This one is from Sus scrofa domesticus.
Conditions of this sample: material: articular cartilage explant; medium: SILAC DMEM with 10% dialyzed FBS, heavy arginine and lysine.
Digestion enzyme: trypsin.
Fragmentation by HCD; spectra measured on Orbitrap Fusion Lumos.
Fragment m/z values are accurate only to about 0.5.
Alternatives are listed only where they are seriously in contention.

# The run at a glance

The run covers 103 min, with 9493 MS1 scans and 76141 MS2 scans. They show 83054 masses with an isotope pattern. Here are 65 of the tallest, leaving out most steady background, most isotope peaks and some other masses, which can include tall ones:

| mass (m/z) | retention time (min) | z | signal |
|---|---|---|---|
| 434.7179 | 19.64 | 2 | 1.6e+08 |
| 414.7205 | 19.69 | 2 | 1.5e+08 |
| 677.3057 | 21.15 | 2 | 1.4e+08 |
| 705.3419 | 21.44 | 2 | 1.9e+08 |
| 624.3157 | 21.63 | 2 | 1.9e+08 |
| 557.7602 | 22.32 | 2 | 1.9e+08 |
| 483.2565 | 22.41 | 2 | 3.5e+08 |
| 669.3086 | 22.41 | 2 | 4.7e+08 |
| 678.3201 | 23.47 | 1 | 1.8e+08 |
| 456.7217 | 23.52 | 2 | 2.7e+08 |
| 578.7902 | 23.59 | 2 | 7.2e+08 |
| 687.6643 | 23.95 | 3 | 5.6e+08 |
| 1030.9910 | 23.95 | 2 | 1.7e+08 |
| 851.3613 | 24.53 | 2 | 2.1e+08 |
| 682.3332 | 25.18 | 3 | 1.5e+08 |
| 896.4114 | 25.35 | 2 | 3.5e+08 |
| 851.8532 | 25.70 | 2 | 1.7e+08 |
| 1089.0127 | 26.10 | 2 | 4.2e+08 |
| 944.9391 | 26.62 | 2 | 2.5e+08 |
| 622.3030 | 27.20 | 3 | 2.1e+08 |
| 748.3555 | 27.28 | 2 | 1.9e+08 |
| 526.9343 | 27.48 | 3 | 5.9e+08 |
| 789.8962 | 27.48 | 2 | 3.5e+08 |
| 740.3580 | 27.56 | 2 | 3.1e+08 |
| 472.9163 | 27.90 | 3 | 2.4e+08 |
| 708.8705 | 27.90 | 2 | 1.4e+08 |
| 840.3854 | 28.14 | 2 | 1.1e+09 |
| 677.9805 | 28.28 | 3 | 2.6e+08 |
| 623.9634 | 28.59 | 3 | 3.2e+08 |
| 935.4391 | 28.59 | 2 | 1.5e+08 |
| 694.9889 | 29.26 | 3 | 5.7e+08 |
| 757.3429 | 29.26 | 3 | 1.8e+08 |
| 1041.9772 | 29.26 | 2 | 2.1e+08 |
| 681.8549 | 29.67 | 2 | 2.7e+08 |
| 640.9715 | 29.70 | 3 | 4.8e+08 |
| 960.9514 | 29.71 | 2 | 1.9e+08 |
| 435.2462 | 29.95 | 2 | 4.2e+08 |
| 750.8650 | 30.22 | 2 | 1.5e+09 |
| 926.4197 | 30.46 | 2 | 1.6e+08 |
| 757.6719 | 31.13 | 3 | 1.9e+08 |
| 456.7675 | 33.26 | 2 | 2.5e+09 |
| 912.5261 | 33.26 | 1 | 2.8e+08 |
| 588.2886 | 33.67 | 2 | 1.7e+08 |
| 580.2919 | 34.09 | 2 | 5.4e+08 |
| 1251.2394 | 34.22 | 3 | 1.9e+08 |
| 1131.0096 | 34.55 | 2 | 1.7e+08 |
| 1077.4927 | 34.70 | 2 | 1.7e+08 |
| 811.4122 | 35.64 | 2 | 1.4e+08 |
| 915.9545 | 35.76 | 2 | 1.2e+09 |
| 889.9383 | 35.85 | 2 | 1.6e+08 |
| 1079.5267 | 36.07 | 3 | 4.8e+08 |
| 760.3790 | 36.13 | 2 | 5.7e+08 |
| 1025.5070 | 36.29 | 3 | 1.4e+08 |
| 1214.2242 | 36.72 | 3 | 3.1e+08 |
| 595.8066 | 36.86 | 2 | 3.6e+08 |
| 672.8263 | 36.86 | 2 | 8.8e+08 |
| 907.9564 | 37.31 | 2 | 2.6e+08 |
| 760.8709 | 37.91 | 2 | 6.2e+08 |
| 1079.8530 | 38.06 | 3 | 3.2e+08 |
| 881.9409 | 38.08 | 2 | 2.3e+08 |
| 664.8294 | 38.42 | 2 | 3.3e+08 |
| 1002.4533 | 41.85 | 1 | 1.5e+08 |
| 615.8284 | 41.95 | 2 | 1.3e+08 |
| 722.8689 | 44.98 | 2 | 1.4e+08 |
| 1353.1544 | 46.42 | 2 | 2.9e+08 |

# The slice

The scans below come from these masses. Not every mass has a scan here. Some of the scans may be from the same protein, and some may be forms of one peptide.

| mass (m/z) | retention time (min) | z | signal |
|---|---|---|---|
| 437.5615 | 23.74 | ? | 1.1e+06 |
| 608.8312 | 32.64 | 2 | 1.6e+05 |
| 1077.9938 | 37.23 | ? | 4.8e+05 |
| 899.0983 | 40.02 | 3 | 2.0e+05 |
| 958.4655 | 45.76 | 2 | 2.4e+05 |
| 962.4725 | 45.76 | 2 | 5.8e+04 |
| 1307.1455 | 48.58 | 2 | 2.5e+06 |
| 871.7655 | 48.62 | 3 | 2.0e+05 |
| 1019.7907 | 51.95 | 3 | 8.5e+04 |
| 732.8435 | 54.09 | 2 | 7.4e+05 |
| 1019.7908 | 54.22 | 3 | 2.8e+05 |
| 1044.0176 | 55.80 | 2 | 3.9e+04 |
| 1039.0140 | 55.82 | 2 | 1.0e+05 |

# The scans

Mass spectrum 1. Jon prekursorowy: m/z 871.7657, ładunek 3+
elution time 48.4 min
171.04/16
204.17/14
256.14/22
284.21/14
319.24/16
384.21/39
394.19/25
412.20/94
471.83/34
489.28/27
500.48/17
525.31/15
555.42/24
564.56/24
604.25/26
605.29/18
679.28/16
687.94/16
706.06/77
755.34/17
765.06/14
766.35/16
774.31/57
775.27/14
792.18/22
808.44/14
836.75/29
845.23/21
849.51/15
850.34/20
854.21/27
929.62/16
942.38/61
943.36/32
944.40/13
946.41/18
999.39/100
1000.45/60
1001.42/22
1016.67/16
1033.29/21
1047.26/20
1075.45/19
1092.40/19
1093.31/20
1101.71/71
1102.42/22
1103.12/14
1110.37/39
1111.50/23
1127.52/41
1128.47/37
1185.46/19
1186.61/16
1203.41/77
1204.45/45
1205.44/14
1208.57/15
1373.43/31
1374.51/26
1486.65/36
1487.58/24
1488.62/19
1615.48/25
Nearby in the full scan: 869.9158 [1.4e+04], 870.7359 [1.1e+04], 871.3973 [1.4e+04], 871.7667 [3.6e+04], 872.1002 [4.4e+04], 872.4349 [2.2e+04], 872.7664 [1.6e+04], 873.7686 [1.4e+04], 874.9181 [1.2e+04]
Peaks accounted for: 204.17 y2, 319.24 y3, 394.19 b5-H2O, 412.20 b5, 471.83 y10²⁺, 489.28 y5, 500.48 y11²⁺, 525.31 b6, 604.25 y6, 679.28 b8, 706.06 y15²⁺, 774.31 y8, 775.27 y8 isotope, 792.18 b9, 836.75 b19²⁺, 845.23 y9, 942.38 y10, 943.36 y10 isotope, 946.41 b11, 999.39 y11, 1000.45 y11 isotope, 1016.67 y22²⁺, 1101.71 y24²⁺, 1127.52 y12, 1185.46 b14-H2O, 1203.41 b14, 1204.45 b14 isotope, 1373.43 b16, 1374.51 b16 isotope, 1486.65 b17, 1487.58 b17 isotope
Proposed sequence: GPSGLP[Oxidation]GPP[Oxidation]GPP[Oxidation]GSP[Oxidation]GIQGPAGLDGLDGK (65%)
From: Collagen alpha-1(XVI) chain (COL16A1, A0A8D1FMR3), if the peptide is right

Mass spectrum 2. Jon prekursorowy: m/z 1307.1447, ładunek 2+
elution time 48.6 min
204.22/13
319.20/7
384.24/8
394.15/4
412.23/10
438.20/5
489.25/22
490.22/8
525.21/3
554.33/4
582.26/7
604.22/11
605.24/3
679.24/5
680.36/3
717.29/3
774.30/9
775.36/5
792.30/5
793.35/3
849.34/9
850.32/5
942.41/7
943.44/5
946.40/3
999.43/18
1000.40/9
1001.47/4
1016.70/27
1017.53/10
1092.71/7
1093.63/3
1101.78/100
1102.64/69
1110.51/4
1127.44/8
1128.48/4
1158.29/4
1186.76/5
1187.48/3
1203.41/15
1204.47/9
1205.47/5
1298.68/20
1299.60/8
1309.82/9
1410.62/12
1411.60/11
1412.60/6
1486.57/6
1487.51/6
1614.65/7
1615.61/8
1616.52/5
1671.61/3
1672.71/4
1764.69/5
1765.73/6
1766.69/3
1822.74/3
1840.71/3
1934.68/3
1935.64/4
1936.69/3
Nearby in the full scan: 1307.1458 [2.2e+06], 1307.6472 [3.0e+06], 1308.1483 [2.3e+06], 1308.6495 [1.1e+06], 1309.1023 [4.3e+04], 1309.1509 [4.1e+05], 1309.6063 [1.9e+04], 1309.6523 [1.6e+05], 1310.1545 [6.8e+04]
Peaks accounted for: 204.22 y2, 319.20 y3, 384.24 a5, 394.15 b5-H2O, 412.23 b5, 489.25 y5, 490.22 y5 isotope, 525.21 b6, 554.33 a7, 582.26 b7, 604.22 y6, 605.24 y6 isotope, 679.24 b8, 680.36 b8 isotope, 717.29 y7, 774.30 y8 or b9-H2O, 792.30 b9, 793.35 b9 isotope, 849.34 b10, 850.32 b10 isotope, 942.41 y10, 943.44 y10 isotope, 946.40 b11, 999.43 y11, 1000.40 y11 isotope, 1016.70 y22²⁺, 1101.78 y24²⁺, 1110.51 y12-NH3, 1127.44 y12, 1128.48 y12 isotope, 1186.76 y26²⁺, 1203.41 b14, 1204.47 b14 isotope, 1410.62 y15, 1411.60 y15 isotope, 1486.57 b17, 1487.51 b17 isotope, 1614.65 b18, 1671.61 b19, 1672.71 b19 isotope, 1764.69 y19, 1765.73 y19 isotope, 1822.74 b21-NH3
Proposed sequence: GPSGLP[Oxidation]GPP[Oxidation]GPP[Oxidation]GSP[Oxidation]GIQGPAGLDGLDGK (70%)
From: Collagen alpha-1(XVI) chain (COL16A1, A0A8D1FMR3), if the peptide is right

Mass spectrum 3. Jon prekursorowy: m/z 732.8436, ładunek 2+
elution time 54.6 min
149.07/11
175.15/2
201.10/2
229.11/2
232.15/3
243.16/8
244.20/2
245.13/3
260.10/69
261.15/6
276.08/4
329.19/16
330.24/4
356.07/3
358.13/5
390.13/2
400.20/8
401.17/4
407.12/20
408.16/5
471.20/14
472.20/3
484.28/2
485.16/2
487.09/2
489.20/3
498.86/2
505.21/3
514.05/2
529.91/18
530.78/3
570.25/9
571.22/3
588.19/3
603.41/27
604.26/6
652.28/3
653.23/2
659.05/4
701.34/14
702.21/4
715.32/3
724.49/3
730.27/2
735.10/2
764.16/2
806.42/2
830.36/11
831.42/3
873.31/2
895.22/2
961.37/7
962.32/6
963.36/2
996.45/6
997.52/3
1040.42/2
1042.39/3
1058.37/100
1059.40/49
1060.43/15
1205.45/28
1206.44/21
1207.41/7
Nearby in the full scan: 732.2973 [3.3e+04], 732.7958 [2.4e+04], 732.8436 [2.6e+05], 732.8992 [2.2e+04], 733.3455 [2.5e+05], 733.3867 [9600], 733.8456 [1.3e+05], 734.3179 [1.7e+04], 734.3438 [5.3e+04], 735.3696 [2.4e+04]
Peaks accounted for: 175.15 y1, 243.16 b2-NH3, 260.10 b2, 329.19 y3, 390.13 b3-NH3, 400.20 y4, 407.12 b3, 408.16 b3 isotope, 471.20 y5, 472.20 y5 isotope, 529.91 y10²⁺, 570.25 y6, 571.22 y6 isotope, 603.41 y11²⁺, 701.34 y7, 702.21 y7 isotope, 764.16 b6, 830.36 y8, 831.42 y8 isotope, 895.22 b7, 961.37 y9, 1040.42 y10-H2O, 1058.37 y10, 1059.40 y10 isotope, 1205.45 y11, 1206.44 y11 isotope
Proposed sequence: MQFPMEMVAAPGR (99%)
From: Collagen alpha-1(XVI) chain (COL16A1, A0A8D1FMR3)

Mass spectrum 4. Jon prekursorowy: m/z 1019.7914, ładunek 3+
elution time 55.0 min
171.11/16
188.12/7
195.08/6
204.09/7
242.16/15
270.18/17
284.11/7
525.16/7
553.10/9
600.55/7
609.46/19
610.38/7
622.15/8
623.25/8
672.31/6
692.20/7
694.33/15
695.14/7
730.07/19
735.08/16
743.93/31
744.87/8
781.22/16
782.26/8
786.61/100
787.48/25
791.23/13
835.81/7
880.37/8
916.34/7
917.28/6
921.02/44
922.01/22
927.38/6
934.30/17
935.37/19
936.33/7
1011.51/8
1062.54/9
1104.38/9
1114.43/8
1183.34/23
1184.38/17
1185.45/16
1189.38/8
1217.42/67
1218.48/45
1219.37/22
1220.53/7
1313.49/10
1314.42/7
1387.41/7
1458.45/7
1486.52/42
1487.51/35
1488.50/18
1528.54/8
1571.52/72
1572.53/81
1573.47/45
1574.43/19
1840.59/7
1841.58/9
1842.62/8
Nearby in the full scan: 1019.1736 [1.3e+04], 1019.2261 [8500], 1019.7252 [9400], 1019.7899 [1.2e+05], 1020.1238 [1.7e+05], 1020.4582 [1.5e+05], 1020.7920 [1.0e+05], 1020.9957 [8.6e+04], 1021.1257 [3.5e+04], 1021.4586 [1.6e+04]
Peaks accounted for: 553.10 b13²⁺, 609.46 b14²⁺, 622.15 b7, 694.33 b16²⁺, 730.07 y13²⁺, 743.93 b17²⁺, 781.22 y6, 782.26 y6 isotope, 786.61 y14²⁺, 791.23 b18-H2O²⁺, 835.81 y15²⁺, 880.37 y7, 916.34 b11-H2O, 921.02 y17²⁺, 934.30 b11, 1011.51 y8, 1062.54 y20²⁺, 1104.38 b13, 1183.34 y10, 1184.38 y10 isotope, 1189.38 a14, 1217.42 b14, 1387.41 b16, 1458.45 y13, 1486.52 b17, 1487.51 b17 isotope, 1571.52 y14, 1572.53 y14 isotope, 1840.59 y17, 1841.58 y17 isotope
Proposed sequence: GHP[Oxidation]GSP[Oxidation]GPAGSP[Oxidation]GLP[Oxidation]GVP[Oxidation]GSMGDMVNYDEIK (40%)
From: Collagen alpha-1(XVI) chain (COL16A1, A0A8D1FMR3), if the peptide is right

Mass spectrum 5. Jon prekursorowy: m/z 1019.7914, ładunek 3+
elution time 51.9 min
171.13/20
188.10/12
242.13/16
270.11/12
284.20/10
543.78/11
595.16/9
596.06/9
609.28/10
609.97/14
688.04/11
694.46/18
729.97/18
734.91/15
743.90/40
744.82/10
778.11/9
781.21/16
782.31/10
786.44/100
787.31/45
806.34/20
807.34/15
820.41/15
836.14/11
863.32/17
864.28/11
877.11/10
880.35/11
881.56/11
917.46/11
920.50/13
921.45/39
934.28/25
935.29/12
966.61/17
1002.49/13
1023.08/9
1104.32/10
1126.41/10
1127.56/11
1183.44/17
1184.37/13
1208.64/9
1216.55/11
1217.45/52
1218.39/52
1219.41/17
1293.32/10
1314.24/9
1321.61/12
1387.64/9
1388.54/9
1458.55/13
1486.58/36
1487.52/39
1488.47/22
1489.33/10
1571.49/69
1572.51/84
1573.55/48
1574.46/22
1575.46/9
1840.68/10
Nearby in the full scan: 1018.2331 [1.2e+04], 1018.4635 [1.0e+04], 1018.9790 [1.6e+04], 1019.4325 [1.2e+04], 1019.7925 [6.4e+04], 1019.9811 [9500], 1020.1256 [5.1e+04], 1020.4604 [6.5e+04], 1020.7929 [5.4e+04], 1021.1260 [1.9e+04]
Peaks accounted for: 242.13 y2-H2O, 609.28 b14²⁺, 694.46 b16²⁺, 729.97 y13²⁺, 734.91 b17-H2O²⁺, 743.90 b17²⁺, 781.21 y6, 782.31 y6 isotope, 786.44 y14²⁺, 836.14 y15²⁺, 863.32 y7-NH3 or b20-H2O²⁺, 880.35 y7, 934.28 b11, 935.29 b11 isotope, 966.61 b22²⁺, 1104.32 b13, 1126.41 y9, 1183.44 y10, 1184.37 y10 isotope, 1217.45 b14, 1387.64 b16, 1388.54 b16 isotope, 1458.55 y13, 1486.58 b17, 1487.52 b17 isotope, 1571.49 y14, 1572.51 y14 isotope, 1840.68 y17
Proposed sequence: GHP[Oxidation]GSP[Oxidation]GPAGSP[Oxidation]GLP[Oxidation]GVP[Oxidation]GSMGDMVNYDEIK (35%)
From: Collagen alpha-1(XVI) chain (COL16A1, A0A8D1FMR3), if the peptide is right

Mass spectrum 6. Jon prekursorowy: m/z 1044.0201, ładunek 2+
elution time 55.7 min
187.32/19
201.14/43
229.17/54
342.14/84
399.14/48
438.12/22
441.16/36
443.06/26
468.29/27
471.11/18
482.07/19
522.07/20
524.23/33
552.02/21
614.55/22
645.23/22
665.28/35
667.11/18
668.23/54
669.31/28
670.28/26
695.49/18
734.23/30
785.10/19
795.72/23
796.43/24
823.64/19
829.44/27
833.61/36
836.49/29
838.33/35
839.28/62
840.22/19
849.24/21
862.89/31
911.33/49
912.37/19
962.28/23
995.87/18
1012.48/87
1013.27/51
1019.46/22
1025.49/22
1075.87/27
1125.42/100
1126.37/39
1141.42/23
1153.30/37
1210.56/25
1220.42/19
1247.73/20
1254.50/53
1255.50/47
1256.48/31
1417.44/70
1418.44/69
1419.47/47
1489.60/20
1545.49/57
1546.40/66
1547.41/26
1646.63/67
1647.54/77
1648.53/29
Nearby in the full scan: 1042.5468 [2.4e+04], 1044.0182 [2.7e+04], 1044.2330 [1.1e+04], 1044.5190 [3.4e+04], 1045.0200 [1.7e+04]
Peaks accounted for: 201.14 a2, 229.17 b2, 342.14 b3, 441.16 b4, 524.23 y6 or b5-H2O, 668.23 y8, 669.31 y8 isotope, 670.28 b7, 796.43 y9, 823.64 y17²⁺, 911.33 y10, 912.37 y10 isotope, 962.28 b9, 1012.48 y11, 1125.42 y12, 1126.37 y12 isotope, 1254.50 y13, 1255.50 y13 isotope, 1417.44 y14, 1418.44 y14 isotope, 1489.60 b14-NH3, 1545.49 y16, 1546.40 y16 isotope, 1646.63 y17, 1647.54 y17 isotope
Proposed sequence: DLLVTGAYEITDQSGGAGGPR[Label:13C(6)15N(4)] (99%)
From: Transmembrane emp24 domain-containing protein 10 (TMED10, A0A0B8RS75)

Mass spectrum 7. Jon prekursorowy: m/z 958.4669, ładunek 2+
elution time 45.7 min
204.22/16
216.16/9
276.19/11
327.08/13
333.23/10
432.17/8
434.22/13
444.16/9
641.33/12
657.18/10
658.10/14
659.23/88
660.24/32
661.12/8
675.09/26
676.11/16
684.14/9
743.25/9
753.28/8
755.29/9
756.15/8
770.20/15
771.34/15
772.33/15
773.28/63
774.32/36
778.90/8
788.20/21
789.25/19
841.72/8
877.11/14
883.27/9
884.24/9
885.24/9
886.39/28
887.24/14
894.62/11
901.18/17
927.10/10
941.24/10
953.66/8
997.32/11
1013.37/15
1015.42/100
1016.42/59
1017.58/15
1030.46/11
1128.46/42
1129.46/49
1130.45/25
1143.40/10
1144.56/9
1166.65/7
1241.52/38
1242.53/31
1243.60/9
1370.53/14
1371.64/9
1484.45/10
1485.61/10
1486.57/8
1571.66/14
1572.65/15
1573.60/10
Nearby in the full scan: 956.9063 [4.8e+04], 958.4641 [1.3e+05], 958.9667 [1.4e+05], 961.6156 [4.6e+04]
Peaks accounted for: 327.08 b3-H2O, 432.17 b4, 434.22 y4, 444.16 y8²⁺, 657.18 b6-H2O, 658.10 b6-NH3, 659.23 y6, 660.24 y6 isotope, 675.09 b6, 743.25 y13²⁺, 755.29 y7-H2O, 770.20 b7-H2O, 771.34 b7-NH3, 773.28 y7, 774.32 y7 isotope, 788.20 b7, 883.27 b8-H2O, 886.39 y8, 887.24 y8 isotope, 901.18 b8 or y16²⁺, 1013.37 b9-NH3, 1015.42 y9, 1016.42 y9 isotope, 1030.46 b9, 1128.46 y10, 1143.40 b10, 1144.56 b10 isotope, 1241.52 y11, 1242.53 y11 isotope, 1370.53 y12, 1371.64 y12 isotope, 1571.66 y14, 1572.65 y14 isotope
Proposed sequence: DTQSNELIEINPQTEGK (99%)
From: Collagen alpha-1(XVI) chain (COL16A1, A0A8D1FMR3)

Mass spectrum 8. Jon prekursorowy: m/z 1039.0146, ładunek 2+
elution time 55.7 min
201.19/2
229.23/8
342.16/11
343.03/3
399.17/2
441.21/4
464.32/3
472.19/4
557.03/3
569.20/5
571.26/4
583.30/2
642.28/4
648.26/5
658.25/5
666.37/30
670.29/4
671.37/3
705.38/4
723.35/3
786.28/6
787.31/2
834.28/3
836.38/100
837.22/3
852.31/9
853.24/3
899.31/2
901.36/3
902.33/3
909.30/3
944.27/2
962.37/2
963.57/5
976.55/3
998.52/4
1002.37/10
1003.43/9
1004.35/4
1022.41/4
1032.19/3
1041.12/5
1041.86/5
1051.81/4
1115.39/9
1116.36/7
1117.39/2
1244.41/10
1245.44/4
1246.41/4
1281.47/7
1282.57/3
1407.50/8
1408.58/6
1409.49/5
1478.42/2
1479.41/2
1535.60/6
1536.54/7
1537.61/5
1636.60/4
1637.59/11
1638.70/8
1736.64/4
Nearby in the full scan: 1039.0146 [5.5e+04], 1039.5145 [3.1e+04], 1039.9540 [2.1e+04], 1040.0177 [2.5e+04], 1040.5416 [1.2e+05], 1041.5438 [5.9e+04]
Against scan 6, this peptide measures about 10.01 Da lighter. Recurring here: scan 6's b3, b4, b7 and b9. Moved by the same mass: that scan's y8 to 658.25, y9 to 786.28, y10 to 901.36, y11 to 1002.37, y12 to 1115.39.
Peaks accounted for: 342.16 b3, 441.21 b4, 642.28 a7, 658.25 y8, 670.29 b7, 786.28 y9, 787.31 y9 isotope, 901.36 y10, 962.37 b9, 1002.37 y11, 1115.39 y12, 1116.36 y12 isotope, 1244.41 y13, 1245.44 y13 isotope, 1407.50 y14, 1408.58 y14 isotope, 1535.60 y16, 1536.54 y16 isotope, 1636.60 y17
Proposed sequence: DLLVTGAYEITDQSGGAGGPR (99%)
From: Transmembrane emp24 domain-containing protein 10 (TMED10, A0A0B8RS75)

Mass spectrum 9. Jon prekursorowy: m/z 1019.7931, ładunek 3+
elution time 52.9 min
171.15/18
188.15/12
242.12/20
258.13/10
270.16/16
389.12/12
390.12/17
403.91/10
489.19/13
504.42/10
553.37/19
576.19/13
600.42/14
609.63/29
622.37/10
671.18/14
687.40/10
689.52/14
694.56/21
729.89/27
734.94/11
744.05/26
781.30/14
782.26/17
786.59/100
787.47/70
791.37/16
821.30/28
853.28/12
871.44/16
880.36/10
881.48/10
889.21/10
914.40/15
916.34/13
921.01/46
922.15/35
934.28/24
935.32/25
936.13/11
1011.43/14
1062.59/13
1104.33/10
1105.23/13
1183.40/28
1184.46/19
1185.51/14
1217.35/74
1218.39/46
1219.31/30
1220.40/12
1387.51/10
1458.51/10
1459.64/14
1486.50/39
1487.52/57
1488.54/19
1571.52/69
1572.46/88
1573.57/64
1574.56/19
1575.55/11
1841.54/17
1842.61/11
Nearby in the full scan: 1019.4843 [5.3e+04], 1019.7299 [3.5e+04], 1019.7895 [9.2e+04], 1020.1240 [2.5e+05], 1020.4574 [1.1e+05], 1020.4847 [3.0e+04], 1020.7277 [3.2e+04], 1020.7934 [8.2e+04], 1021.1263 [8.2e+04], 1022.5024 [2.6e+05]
Peaks accounted for: 242.12 y2-H2O, 389.12 y3, 609.63 b14²⁺, 694.56 b16²⁺, 729.89 y13²⁺, 734.94 b17-H2O²⁺, 744.05 b17²⁺, 781.30 y6, 786.59 y14²⁺, 791.37 b18-H2O²⁺, 880.36 y7, 916.34 b11-H2O, 921.01 y17²⁺, 934.28 b11, 1011.43 y8, 1062.59 y20²⁺, 1104.33 b13, 1183.40 y10, 1184.46 y10 isotope, 1217.35 b14, 1387.51 b16, 1458.51 y13, 1486.50 b17, 1571.52 y14
Proposed sequence: GHP[Oxidation]GSP[Oxidation]GPAGSP[Oxidation]GLP[Oxidation]GVP[Oxidation]GSMGDMVNYDEIK (35%)
From: Collagen alpha-1(XVI) chain (COL16A1, A0A8D1FMR3), if the peptide is right

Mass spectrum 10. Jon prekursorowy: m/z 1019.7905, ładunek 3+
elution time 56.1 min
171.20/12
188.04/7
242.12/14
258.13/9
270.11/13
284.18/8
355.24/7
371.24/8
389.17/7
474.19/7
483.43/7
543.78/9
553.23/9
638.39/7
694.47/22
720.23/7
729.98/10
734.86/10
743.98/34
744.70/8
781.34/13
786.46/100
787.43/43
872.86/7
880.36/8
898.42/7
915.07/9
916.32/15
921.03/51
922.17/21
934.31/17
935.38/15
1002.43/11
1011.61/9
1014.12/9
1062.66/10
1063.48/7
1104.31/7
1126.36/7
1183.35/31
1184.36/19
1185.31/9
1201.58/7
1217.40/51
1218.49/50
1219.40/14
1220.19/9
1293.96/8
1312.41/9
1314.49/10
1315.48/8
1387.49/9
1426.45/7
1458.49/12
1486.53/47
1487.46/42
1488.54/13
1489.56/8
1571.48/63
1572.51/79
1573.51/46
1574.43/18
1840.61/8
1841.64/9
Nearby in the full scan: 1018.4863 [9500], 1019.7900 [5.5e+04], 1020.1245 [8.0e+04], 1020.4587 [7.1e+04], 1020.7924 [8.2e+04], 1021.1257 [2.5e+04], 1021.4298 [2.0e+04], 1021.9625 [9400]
Peaks accounted for: 242.12 y2-H2O, 389.17 y3, 543.78 b13-H2O²⁺, 694.47 b16²⁺, 729.98 y13²⁺, 734.86 b17-H2O²⁺, 743.98 b17²⁺, 781.34 y6, 786.46 y14²⁺, 872.86 b20²⁺, 880.36 y7, 916.32 b11-H2O, 921.03 y17²⁺, 934.31 b11, 1062.66 y20²⁺, 1104.31 b13, 1126.36 y9, 1183.35 y10, 1184.36 y10 isotope, 1217.40 b14, 1312.41 b15-H2O, 1314.49 y11, 1315.48 y11 isotope, 1387.49 b16, 1458.49 y13, 1486.53 b17, 1487.46 b17 isotope, 1571.48 y14, 1840.61 y17, 1841.64 y17 isotope
Proposed sequence: GHP[Oxidation]GSP[Oxidation]GPAGSP[Oxidation]GLP[Oxidation]GVP[Oxidation]GSMGDMVNYDEIK (35%)
From: Collagen alpha-1(XVI) chain (COL16A1, A0A8D1FMR3), if the peptide is right

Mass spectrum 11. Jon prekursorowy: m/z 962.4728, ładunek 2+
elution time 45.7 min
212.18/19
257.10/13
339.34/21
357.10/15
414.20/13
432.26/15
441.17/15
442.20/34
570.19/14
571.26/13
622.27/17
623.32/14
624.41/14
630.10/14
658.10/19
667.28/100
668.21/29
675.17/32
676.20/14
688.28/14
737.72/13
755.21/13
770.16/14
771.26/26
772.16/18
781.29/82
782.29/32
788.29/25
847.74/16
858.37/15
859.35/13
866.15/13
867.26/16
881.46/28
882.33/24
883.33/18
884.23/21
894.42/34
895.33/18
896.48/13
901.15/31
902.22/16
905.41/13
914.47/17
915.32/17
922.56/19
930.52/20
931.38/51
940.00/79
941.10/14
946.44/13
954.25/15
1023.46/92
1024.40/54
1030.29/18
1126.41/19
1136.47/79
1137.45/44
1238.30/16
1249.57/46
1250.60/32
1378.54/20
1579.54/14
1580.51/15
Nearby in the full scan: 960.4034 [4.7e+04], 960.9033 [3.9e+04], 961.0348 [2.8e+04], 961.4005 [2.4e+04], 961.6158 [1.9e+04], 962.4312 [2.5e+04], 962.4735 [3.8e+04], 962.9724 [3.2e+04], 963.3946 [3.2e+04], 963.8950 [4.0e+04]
Against scan 7, the neutral mass is about 8.01 Da heavier. The peaks in common include scan 7's b6, b7 and b9. Moved by the same mass: scan 7's y4 to 442.20, y6 to 667.28, y7 to 781.29, y8 to 894.42, y9 to 1023.46.
Peaks accounted for: 212.18 y2, 414.20 b4-H2O, 442.20 y4, 570.19 y5, 658.10 b6-NH3, 667.28 y6, 668.21 y6 isotope, 675.17 b6, 676.20 b6 isotope, 770.16 b7-H2O, 771.26 b7-NH3, 781.29 y7, 782.29 y7 isotope, 788.29 b7, 884.23 b8-NH3, 894.42 y8, 895.33 y8 isotope, 905.41 y16²⁺, 1023.46 y9, 1024.40 y9 isotope, 1030.29 b9, 1126.41 b10-NH3, 1136.47 y10, 1137.45 y10 isotope, 1249.57 y11, 1250.60 y11 isotope, 1378.54 y12
Proposed sequence: DTQSNELIEINPQTEGK[Label:13C(6)15N(2)] (99%)
From: Collagen alpha-1(XVI) chain (COL16A1, A0A8D1FMR3)

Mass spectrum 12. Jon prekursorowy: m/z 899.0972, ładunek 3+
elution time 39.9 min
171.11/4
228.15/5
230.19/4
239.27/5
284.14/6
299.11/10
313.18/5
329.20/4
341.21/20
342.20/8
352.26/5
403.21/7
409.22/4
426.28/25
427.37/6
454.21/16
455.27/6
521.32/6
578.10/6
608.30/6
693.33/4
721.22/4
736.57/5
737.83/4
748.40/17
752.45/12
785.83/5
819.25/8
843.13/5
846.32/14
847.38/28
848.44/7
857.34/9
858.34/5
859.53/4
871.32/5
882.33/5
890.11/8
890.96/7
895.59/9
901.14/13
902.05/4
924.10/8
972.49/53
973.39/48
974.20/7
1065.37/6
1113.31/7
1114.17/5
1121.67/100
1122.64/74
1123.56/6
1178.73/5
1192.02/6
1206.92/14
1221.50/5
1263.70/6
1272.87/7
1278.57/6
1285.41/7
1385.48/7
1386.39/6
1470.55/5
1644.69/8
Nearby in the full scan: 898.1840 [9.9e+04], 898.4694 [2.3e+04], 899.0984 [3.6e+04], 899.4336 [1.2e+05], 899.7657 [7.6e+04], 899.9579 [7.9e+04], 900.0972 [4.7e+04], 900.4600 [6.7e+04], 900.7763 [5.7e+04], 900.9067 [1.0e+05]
Peaks accounted for: 171.11 b2, 284.14 b3, 329.20 y4-NH3, 341.21 b4, 403.21 y5, 426.28 a5, 454.21 b5, 455.27 b5 isotope, 608.30 y13²⁺, 693.33 y15²⁺, 748.40 y24³⁺, 752.45 b8, 785.83 y25³⁺, 819.25 y9, 846.32 b18²⁺, 895.59 y19²⁺, 924.10 y20²⁺, 972.49 y21²⁺, 1121.67 y24²⁺, 1206.92 y26²⁺, 1385.48 y15, 1386.39 y15 isotope
Proposed sequence: GLLGLP[Oxidation]GQPGPP[Oxidation]GHP[Oxidation]GPP[Oxidation]GEP[Oxidation]GMDGAAGK (50%); or GLLGLP[Oxidation]GQP[Oxidation]GPPGHP[Oxidation]GPP[Oxidation]GEP[Oxidation]GMDGAAGK (20%)
From: Collagen alpha-1(XVI) chain (COL16A1, A0A8D1FMR3), if the peptide is right

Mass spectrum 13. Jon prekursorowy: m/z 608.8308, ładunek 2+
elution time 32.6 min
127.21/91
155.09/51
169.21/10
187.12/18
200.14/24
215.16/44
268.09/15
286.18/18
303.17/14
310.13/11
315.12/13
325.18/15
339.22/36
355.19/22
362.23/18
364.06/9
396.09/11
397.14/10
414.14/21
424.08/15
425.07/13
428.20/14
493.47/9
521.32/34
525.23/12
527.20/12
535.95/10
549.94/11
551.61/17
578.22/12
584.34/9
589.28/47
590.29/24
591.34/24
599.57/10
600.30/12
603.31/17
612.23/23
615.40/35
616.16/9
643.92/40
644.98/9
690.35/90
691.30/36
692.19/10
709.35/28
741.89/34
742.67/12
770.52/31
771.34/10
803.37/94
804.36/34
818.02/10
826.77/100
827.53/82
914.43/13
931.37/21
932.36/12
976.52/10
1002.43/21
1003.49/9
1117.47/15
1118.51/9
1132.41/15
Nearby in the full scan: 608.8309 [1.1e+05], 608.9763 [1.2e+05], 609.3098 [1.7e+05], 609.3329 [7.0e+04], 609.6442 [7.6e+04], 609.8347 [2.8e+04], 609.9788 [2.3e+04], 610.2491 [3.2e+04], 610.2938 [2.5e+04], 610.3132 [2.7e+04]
Peaks accounted for: 187.12 a2, 215.16 b2, 268.09 b3-H2O, 286.18 b3, 362.23 y3, 396.09 b4-H2O, 414.14 b4, 527.20 b5, 589.28 y6, 590.29 y6 isotope, 599.57 precursor-H2O²⁺, 690.35 y7, 691.30 y7 isotope, 803.37 y8, 804.36 y8 isotope, 914.43 y9-NH3 or a10, 931.37 y9, 932.36 y9 isotope, 1002.43 y10, 1003.49 y10 isotope, 1117.47 y11, 1118.51 y11 isotope
Proposed sequence: VDAQLTGGISQK (99%)
From: Collagen alpha-1(XVI) chain (COL16A1, A0A8D1FMR3)

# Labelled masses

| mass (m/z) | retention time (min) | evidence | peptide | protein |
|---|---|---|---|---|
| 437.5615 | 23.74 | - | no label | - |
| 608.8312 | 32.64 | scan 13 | VDAQLTGGISQK | COL16A1 |
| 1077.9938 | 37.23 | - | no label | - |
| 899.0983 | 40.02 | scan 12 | GLLGLP[Oxidation]GQPGPP[Oxidation]GHP[Oxidation]GPP[Oxidation]GEP[Oxidation]GMDGAAGK (uncertain) | COL16A1, if the peptide is right |
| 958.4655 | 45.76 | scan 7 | DTQSNELIEINPQTEGK | COL16A1 |
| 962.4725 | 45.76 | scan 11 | DTQSNELIEINPQTEGK[Label:13C(6)15N(2)] | COL16A1 |
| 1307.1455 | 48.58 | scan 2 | GPSGLP[Oxidation]GPP[Oxidation]GPP[Oxidation]GSP[Oxidation]GIQGPAGLDGLDGK (uncertain) | COL16A1, if the peptide is right |
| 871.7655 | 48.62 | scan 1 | GPSGLP[Oxidation]GPP[Oxidation]GPP[Oxidation]GSP[Oxidation]GIQGPAGLDGLDGK (uncertain) | COL16A1, if the peptide is right |
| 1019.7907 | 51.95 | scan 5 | GHP[Oxidation]GSP[Oxidation]GPAGSP[Oxidation]GLP[Oxidation]GVP[Oxidation]GSMGDMVNYDEIK (only a guess) | COL16A1, if the peptide is right |
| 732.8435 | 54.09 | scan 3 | MQFPMEMVAAPGR | COL16A1 |
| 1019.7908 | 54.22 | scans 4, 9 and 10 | GHP[Oxidation]GSP[Oxidation]GPAGSP[Oxidation]GLP[Oxidation]GVP[Oxidation]GSMGDMVNYDEIK (only a guess) | COL16A1, if the peptide is right |
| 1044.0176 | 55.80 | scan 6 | DLLVTGAYEITDQSGGAGGPR[Label:13C(6)15N(4)] | TMED10 |
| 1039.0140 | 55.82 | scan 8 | DLLVTGAYEITDQSGGAGGPR | TMED10 |

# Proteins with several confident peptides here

- Scans 3, 7, 11 and 13: 3 peptides of Collagen alpha-1(XVI) chain (COL16A1, A0A8D1FMR3). These scans cover residues 257-273, 289-300 and 1509-1521 of its 1651 residues. Scans 1, 2, 4, 5, 9, 10 and 12 may belong here too.